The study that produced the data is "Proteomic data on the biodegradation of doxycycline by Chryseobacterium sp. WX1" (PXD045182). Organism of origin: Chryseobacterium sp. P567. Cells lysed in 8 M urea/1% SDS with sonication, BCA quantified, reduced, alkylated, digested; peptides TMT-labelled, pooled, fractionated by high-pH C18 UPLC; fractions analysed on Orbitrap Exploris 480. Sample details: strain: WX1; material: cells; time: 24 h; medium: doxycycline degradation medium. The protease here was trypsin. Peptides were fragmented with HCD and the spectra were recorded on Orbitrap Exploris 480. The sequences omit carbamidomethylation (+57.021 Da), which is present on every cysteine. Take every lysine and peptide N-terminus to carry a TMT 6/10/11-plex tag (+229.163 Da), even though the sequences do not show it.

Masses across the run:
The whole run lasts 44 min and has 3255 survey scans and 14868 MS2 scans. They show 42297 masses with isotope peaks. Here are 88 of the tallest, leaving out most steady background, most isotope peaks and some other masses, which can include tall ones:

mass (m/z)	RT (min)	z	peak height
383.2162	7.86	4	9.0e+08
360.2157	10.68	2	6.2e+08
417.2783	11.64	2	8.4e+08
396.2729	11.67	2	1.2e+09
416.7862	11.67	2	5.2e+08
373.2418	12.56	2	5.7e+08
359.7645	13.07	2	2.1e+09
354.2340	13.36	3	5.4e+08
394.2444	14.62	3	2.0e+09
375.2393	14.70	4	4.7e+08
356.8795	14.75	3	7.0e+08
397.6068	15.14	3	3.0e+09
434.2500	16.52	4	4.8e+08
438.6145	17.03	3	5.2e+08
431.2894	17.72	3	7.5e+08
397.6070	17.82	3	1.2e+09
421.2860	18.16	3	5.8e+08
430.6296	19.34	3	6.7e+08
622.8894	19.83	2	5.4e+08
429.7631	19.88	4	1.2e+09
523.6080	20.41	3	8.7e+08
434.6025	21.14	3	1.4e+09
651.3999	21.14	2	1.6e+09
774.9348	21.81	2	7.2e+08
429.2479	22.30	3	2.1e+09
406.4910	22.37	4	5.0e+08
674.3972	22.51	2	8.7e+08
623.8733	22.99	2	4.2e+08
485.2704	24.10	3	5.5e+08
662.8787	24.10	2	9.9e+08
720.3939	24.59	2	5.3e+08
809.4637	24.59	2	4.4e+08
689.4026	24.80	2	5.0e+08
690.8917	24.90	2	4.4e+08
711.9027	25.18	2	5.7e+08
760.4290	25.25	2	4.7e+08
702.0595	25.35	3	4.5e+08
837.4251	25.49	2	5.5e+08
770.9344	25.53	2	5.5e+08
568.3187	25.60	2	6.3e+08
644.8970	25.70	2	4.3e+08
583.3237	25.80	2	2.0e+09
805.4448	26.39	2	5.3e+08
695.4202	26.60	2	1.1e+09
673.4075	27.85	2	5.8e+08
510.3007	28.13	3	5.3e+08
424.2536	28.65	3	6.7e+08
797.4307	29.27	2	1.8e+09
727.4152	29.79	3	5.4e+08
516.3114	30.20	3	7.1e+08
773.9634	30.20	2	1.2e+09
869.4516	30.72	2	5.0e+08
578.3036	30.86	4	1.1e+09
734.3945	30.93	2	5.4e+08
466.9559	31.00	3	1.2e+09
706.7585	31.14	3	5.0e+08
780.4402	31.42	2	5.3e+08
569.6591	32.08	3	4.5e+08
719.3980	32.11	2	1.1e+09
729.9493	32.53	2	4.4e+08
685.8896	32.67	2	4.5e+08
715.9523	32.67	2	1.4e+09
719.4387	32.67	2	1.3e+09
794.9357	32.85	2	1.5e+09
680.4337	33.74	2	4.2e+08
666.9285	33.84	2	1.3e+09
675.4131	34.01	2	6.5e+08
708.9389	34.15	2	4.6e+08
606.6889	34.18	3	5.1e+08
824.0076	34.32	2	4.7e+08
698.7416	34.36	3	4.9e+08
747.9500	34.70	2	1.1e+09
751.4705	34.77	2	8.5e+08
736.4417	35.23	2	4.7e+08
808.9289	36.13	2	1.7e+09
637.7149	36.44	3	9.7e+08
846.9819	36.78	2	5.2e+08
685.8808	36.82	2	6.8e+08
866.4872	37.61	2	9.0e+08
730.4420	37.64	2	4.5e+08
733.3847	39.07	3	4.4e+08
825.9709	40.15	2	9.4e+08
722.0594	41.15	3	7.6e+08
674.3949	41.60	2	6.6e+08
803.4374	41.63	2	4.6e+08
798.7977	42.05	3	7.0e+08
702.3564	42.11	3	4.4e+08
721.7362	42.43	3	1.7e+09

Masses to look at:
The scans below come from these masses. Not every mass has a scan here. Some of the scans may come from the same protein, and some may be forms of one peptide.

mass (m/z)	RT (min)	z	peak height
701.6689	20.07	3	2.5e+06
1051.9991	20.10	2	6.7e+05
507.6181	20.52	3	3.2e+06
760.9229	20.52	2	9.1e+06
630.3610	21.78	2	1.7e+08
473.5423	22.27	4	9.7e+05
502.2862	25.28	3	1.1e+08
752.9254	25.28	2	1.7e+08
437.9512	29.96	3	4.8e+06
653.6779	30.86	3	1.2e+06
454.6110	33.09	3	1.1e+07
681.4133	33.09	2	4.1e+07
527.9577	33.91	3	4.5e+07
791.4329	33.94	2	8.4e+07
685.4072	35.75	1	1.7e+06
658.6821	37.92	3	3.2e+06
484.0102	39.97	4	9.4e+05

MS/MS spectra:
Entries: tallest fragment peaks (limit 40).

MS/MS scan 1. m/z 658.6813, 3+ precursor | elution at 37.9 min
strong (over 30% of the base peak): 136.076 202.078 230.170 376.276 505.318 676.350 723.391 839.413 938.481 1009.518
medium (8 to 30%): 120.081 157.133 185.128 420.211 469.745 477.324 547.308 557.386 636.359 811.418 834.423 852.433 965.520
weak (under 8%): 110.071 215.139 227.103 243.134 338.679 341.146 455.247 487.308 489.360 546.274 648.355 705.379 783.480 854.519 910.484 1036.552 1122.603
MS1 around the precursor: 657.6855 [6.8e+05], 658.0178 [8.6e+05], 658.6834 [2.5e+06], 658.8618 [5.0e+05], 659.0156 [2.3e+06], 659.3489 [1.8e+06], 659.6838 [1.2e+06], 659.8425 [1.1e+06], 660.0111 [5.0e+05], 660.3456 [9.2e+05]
Labelled peaks:
* 839.413 = b5
* 676.350 = b4
* 136.076 = immonium Y
* 505.318 = y2
* 376.276 = y1
* 723.391 = y4
* 1009.518 = b7
* 938.481 = b6
* 230.170 = tag ion
* 636.359 = y3
* 852.433 = y5
* 811.418 = a5
* 157.133 = int(AL-CO)
* 185.128 = int(AL)
* 547.308 = b3
* 965.520 = y6
* 834.423 = y5-H2O
* 648.355 = a4
* 910.484 = a6
* 243.134 = int(LE)
* 487.308 = y2-H2O
* 1036.552 = y7
* 215.139 = int(LE-CO)
* 1122.603 = b8
* 705.379 = y4-H2O
Sequence: GPYEYVALESMEK, probability 99%
From: Peptidase T (pepT, A0A411DRV4, Chryseobacterium indologenes)

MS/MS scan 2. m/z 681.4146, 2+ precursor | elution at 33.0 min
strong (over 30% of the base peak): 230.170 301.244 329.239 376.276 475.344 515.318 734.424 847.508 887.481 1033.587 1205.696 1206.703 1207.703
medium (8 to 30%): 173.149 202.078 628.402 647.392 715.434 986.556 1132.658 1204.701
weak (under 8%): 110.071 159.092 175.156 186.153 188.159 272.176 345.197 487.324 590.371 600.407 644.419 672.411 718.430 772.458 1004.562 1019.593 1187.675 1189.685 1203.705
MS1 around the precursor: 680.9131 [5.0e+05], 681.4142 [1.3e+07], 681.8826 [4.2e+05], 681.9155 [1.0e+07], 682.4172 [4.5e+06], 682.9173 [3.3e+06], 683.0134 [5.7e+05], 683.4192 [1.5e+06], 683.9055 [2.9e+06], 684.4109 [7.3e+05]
Labelled peaks:
* 230.170 = tag ion
* 329.239 = b1
* 475.344 = y2
* 1033.587 = y7
* 734.424 = y5
* 515.318 = b2
* 887.481 = b6
* 301.244 = a1
* 376.276 = y1
* 847.508 = y6
* 628.402 = b3
* 647.392 = y4
* 986.556 = b7
* 715.434 = b4
* 487.324 = a2
* 600.407 = a3
* 672.411 = precursor-H2O++
* 590.371 = y3
* 159.092 = immonium W
* 772.458 = b5
Sequence: VWISGDVK, probability 99%
From: Efflux RND transporter periplasmic adaptor subunit (EG352_11160, A0AAD1DUX8, Chryseobacterium indologenes)

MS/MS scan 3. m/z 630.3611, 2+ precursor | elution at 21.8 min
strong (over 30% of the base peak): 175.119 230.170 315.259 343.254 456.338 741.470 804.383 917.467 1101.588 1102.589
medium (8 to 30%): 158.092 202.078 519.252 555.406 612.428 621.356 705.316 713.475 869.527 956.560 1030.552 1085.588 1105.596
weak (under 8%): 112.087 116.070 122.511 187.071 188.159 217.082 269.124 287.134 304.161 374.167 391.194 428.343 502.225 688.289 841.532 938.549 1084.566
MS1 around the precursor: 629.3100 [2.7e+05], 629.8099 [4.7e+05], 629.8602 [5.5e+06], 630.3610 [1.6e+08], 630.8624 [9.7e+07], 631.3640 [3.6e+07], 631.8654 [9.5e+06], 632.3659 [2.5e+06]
Labelled peaks:
* 230.170 = tag ion
* 917.467 = y8
* 343.254 = b1
* 175.119 = y1
* 456.338 = b2
* 741.470 = b5
* 315.259 = a1
* 804.383 = y7
* 555.406 = b3
* 705.316 = y6
* 519.252 = y4
* 869.527 = b6
* 612.428 = b4
* 956.560 = b7
* 621.356 = precursor-H2O++
* 158.092 = y1-NH3
* 713.475 = a5
* 374.167 = y3-NH3
* 112.087 = immonium R-NH3
* 217.082 = int(SE)
* 187.071 = int(GE)
* 428.343 = a2
* 287.134 = y2-NH3
* 938.549 = b7-H2O
* 502.225 = y4-NH3
* 304.161 = y2
* 688.289 = y6-NH3
* 391.194 = y3
* 841.532 = a6
Sequence: IIVGEQSER, probability 99%
From: UDP-glucose 6-dehydrogenase (EU348_16745, A0A411DQY8, Chryseobacterium indologenes)

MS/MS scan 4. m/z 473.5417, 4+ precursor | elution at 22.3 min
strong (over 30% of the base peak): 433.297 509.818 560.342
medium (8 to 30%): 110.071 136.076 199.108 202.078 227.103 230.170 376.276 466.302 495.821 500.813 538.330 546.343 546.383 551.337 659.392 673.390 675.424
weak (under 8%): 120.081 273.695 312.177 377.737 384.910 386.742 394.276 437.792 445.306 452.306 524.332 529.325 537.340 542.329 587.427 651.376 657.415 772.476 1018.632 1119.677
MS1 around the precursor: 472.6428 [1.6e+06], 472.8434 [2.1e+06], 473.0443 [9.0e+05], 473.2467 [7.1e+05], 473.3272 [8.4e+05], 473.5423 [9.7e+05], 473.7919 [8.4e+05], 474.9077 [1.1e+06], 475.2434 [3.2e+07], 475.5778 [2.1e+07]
Labelled peaks:
* 433.297 = y2
* 560.342 = b7++
* 509.818 = b6++
* 551.337 = b7-H2O++
* 546.383 = y3
* 673.390 = b9++
* 376.276 = y1
* 230.170 = tag ion
* 227.103 = int(PE)
* 466.302 = b5++
* 500.813 = b6-H2O++
* 199.108 = int(TP)
* 675.424 = y4
* 657.415 = y4-H2O
* 394.276 = b3++
* 437.792 = b4++
* 386.742 = y5++
* 377.737 = y5-H2O++
* 1018.632 = b6
* 273.695 = y3++
* 772.476 = y5
* 1119.677 = b7
* 587.427 = b1
Sequence: KVTSGSTPEIGK, probability 99%
From: Nucleotide sugar dehydrogenase (EU348_16750, A0A411DQT2, Chryseobacterium indologenes)

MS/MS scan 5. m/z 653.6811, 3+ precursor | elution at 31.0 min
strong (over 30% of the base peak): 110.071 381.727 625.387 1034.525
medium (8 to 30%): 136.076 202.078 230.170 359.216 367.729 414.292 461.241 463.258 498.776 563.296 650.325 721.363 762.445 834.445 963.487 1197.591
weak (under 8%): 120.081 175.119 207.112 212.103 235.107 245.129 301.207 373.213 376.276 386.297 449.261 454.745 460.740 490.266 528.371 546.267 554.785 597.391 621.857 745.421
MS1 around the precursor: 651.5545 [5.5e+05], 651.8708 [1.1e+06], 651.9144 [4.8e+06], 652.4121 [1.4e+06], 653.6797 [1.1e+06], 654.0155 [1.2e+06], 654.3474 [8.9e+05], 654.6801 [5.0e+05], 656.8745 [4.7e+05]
Labelled peaks:
* 110.071 = immonium H
* 625.387 = b4
* 381.727 = b5++
* 1034.525 = y10
* 414.292 = b2
* 563.296 = y5
* 721.363 = y7
* 136.076 = immonium Y
* 963.487 = y9
* 834.445 = y8
* 650.325 = y6
* 1197.591 = y11
* 498.776 = b7++
* 230.170 = tag ion
* 463.258 = b6++
* 762.445 = b5
* 301.207 = b1
* 373.213 = b5-NH3++
* 546.267 = y5-NH3
* 120.081 = immonium F
* 597.391 = a4
* 175.119 = y1
* 386.297 = a2
* 745.421 = b5-NH3
* 554.785 = b8-NH3++
* 454.745 = b6-NH3++
* 235.107 = int(YA)
* 207.112 = int(YA-CO)
* 490.266 = b7-NH3++
* 212.103 = int(PN)
* 245.129 = int(PF)
Sequence: AIPNHYAEIASPFSGR, probability 99%
From: Efflux RND transporter periplasmic adaptor subunit (EG352_11160, A0AAD1DUX8, Chryseobacterium indologenes)

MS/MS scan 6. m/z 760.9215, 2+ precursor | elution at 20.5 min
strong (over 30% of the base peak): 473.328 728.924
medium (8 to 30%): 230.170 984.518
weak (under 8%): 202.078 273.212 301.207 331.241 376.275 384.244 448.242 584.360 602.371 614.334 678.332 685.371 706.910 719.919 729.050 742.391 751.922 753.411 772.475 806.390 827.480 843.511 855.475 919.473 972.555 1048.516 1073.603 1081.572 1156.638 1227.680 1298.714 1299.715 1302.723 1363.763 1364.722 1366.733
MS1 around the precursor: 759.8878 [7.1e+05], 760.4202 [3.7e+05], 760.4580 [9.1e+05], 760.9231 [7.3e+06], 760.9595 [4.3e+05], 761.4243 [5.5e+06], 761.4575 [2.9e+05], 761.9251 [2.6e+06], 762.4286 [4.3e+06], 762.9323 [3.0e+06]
Labelled peaks:
* 728.924 = precursor-CH4SO++
* 473.328 = y2
* 230.170 = tag ion
* 984.518 = b8-CH4SO
* 301.207 = b1
* 855.475 = b7-CH4SO
* 1048.516 = b8
* 772.475 = y5
* 602.371 = y3
* 972.555 = y7
* 614.334 = b4-CH4SO
* 843.511 = y6
* 742.391 = b6-CH4SO
* 273.212 = a1
* 685.371 = b5-CH4SO
* 1156.638 = y9-CH4SO
* 376.275 = y1
* 1073.603 = y8
* 919.473 = b7
* 584.360 = y3-H2O
* 806.390 = b6
* 678.332 = b4
* 1081.572 = b9-CH4SO
* 384.244 = b2-CH4SO
* 448.242 = b2
* 751.922 = precursor-H2O++
Sequence: AM[Oxidation]TEAGIEPK, probability 99%
From: Peptidase T (pepT, A0A411DRV4, Chryseobacterium indologenes)

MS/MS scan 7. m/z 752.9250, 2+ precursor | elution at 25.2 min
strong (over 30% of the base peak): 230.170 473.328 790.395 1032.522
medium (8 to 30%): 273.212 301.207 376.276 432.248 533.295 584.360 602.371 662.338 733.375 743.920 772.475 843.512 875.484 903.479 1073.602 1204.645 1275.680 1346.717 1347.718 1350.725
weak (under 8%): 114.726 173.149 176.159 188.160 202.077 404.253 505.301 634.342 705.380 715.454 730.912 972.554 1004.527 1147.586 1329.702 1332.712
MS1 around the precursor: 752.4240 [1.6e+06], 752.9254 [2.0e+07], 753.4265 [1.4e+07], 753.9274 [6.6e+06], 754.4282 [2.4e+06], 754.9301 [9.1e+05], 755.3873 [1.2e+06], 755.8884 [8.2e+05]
Relative to scan 6, this peptide measures about 15.99 Da lighter. Recurring here: scan 6's b1, y1, y2, y3, y5, y6, y7 and y8. Moved by the same mass: that scan's b2 to 432.248, b4 to 662.338, b6 to 790.395, b7 to 903.479, b8 to 1032.522.
Labelled peaks:
* 473.328 = y2
* 1032.522 = b8
* 230.170 = tag ion
* 790.395 = b6
* 662.338 = b4
* 903.479 = b7
* 301.207 = b1
* 432.248 = b2
* 733.375 = b5
* 602.371 = y3
* 772.475 = y5
* 843.512 = y6
* 743.920 = precursor-H2O++
* 533.295 = b3
* 273.212 = a1
* 1073.602 = y8
* 1204.645 = y9
* 376.276 = y1
* 584.360 = y3-H2O
* 875.484 = a7
* 972.554 = y7
* 634.342 = a4
* 404.253 = a2
* 1004.527 = a8
* 715.454 = y4
* 705.380 = a5
* 505.301 = a3
Sequence: AMTEAGIEPK, probability 99%
From: Peptidase T (pepT, A0A411DRV4, Chryseobacterium indologenes)

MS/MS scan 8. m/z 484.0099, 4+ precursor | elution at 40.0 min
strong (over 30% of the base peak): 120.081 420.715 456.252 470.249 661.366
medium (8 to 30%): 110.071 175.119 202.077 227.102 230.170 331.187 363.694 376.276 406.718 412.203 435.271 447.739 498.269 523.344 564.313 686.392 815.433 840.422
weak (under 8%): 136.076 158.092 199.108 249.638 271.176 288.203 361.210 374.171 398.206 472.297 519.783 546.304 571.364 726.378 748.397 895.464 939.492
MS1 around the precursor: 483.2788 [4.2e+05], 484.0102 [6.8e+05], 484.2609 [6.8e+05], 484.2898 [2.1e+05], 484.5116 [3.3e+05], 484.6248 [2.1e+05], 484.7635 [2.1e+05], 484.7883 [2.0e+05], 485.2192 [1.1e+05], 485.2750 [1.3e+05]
Labelled peaks:
* 420.715 = b5++
* 120.081 = immonium F
* 470.249 = b6++
* 661.366 = y5
* 363.694 = b4++
* 564.313 = y4
* 435.271 = y3
* 498.269 = b2
* 331.187 = y5++
* 175.119 = y1
* 840.422 = b5
* 412.203 = b5-NH3++
* 227.102 = int(PE)
* 230.170 = tag ion
* 110.071 = immonium H
* 199.108 = int(PE-CO)
* 748.397 = y6
* 726.378 = b4
* 895.464 = y7
* 519.783 = b7++
* 939.492 = b6
* 374.171 = int(PEF)
* 249.638 = b2++
* 546.304 = y4-H2O
* 288.203 = y2
* 361.210 = b1
* 271.176 = y2-NH3
* 158.092 = y1-NH3
Sequence: MHLDNVVFSPEFLR, probability 99%
From: UDP-glucose 6-dehydrogenase (EU348_16745, A0A411DQY8, Chryseobacterium indologenes)

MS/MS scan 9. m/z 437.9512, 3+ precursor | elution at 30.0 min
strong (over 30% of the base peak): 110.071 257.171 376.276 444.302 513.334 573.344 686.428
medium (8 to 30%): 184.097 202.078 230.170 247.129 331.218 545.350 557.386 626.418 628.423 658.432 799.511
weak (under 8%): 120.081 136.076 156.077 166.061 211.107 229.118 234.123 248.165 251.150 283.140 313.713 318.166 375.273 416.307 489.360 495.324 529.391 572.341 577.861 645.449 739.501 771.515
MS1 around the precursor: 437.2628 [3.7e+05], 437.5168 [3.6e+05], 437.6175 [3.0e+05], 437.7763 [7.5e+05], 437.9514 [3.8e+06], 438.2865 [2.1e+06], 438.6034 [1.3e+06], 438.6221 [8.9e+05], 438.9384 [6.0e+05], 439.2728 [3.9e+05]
Labelled peaks:
* 573.344 = b3
* 376.276 = y1
* 513.334 = y2
* 257.171 = y2++
* 110.071 = immonium H
* 686.428 = b4
* 444.302 = b2
* 230.170 = tag ion
* 799.511 = b5
* 626.418 = y3
* 331.218 = b1
* 545.350 = a3
* 658.432 = a4
* 313.713 = y3++
* 416.307 = a2
* 251.150 = int(LH)
* 495.324 = y2-H2O
* 739.501 = y4
* 771.515 = a5
Sequence: TLEILHK, probability 70%; alternatively TLEIIHK, probability 15%; alternatively TLELLHK, probability 15%
Mass alone cannot separate the I and L versions.
From: Glycerophosphodiester phosphodiesterase (EU348_10880, A0A411DMT4, Chryseobacterium indologenes)

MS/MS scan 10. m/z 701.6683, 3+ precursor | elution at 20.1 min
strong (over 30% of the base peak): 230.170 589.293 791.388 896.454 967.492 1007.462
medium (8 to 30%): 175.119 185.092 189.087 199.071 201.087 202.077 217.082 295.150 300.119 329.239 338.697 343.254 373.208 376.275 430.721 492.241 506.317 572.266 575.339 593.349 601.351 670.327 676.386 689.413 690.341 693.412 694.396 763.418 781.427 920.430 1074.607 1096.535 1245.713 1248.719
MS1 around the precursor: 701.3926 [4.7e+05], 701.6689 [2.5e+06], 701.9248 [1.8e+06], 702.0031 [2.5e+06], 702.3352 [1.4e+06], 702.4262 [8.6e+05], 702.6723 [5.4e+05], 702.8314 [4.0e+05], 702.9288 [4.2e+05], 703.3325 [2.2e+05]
Labelled peaks:
* 896.454 = b6
* 589.293 = y5
* 791.388 = y7
* 1007.462 = y9
* 230.170 = tag ion
* 967.492 = b7
* 690.341 = y6
* 1096.535 = b8
* 694.396 = b4
* 593.349 = b3
* 506.317 = b2
* 175.119 = y1
* 920.430 = y8
* 343.254 = b1
* 781.427 = b5
* 575.339 = b3-H2O
* 185.092 = int(PS)
* 676.386 = b4-H2O
* 572.266 = y5-NH3
* 295.150 = y5++
* 217.082 = int(ES)
* 199.071 = int(ES-H2O)
* 492.241 = y4
* 763.418 = b5-H2O
* 189.087 = int(ST)
* 201.087 = int(AE)
Sequence: IYSTSDAESETTPSTER, probability 99%
From: Peptidase T (pepT, A0A411DRV4, Chryseobacterium indologenes)

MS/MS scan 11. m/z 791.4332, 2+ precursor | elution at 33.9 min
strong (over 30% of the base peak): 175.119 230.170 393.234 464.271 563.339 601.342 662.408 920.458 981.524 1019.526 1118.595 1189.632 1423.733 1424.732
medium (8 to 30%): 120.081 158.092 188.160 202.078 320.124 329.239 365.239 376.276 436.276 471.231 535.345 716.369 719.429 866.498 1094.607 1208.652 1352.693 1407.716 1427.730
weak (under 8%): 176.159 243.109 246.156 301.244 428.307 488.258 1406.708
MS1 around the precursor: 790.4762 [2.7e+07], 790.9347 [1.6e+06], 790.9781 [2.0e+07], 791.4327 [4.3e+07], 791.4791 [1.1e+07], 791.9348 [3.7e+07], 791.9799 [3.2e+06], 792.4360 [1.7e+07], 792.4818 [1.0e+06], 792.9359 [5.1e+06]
Labelled peaks:
* 230.170 = tag ion
* 601.342 = y5
* 981.524 = b7
* 563.339 = b3
* 464.271 = b2
* 1189.632 = y11
* 393.234 = b1
* 1019.526 = y9
* 920.458 = y8
* 662.408 = b4
* 175.119 = y1
* 1118.595 = y10
* 365.239 = a1
* 719.429 = b5
* 535.345 = a3
* 436.276 = a2
* 1094.607 = b8
* 471.231 = y4-NH3
* 1208.652 = b9
* 866.498 = b6
* 320.124 = int(GFD)
* 158.092 = y1-NH3
* 120.081 = immonium F
* 716.369 = y6
* 243.109 = int(NQ)
* 246.156 = y2
* 488.258 = y4
Sequence: YAVVGFDINQAR, probability 99%
From: Nucleotide sugar dehydrogenase (EU348_16750, A0A411DQT2, Chryseobacterium indologenes)

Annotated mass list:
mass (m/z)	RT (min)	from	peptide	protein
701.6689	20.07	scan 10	IYSTSDAESETTPSTER	pepT
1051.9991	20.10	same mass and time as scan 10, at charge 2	IYSTSDAESETTPSTER	pepT
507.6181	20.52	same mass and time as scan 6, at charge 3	AM[Oxidation]TEAGIEPK	pepT
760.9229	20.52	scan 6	AM[Oxidation]TEAGIEPK	pepT
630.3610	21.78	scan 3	IIVGEQSER	UDP-glucose 6-dehydrogenase (A0A411DQY8)
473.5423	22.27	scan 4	KVTSGSTPEIGK	Nucleotide sugar dehydrogenase (A0A411DQT2)
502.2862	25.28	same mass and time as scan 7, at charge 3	AMTEAGIEPK	pepT
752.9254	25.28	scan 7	AMTEAGIEPK	pepT
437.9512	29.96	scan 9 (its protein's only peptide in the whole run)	TLEILHK (I or L uncertain)	Glycerophosphodiester phosphodiesterase (A0A411DMT4) (rests on one peptide)
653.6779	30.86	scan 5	AIPNHYAEIASPFSGR	Efflux RND transporter periplasmic adaptor subunit (A0AAD1DUX8)
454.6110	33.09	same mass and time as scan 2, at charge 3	VWISGDVK	Efflux RND transporter periplasmic adaptor subunit (A0AAD1DUX8)
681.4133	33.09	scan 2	VWISGDVK	Efflux RND transporter periplasmic adaptor subunit (A0AAD1DUX8)
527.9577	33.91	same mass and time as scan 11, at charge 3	YAVVGFDINQAR	Nucleotide sugar dehydrogenase (A0A411DQT2)
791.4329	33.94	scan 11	YAVVGFDINQAR	Nucleotide sugar dehydrogenase (A0A411DQT2)
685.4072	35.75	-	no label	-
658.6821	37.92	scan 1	GPYEYVALESMEK	pepT
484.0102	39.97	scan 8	MHLDNVVFSPEFLR	UDP-glucose 6-dehydrogenase (A0A411DQY8)

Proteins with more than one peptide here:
- Scans 1, 6, 7 and 10: 3 peptides of Peptidase T (pepT, A0A411DRV4, Chryseobacterium indologenes). These scans cover residues 24-40, 351-360 and 392-404 of its 415 residues.
- Scans 2 and 5: 2 peptides of Efflux RND transporter periplasmic adaptor subunit (EG352_11160, A0AAD1DUX8, Chryseobacterium indologenes). These scans cover residues 71-86 and 222-229 of its 367 residues.
- Scans 3 and 8: 2 peptides of UDP-glucose 6-dehydrogenase (EU348_16745, A0A411DQY8, Chryseobacterium indologenes). These scans cover residues 131-144 and 158-166 of its 388 residues.
- Scans 4 and 11: 2 peptides of Nucleotide sugar dehydrogenase (EU348_16750, A0A411DQT2, Chryseobacterium indologenes). These scans cover residues 27-38 and 179-190 of its 431 residues.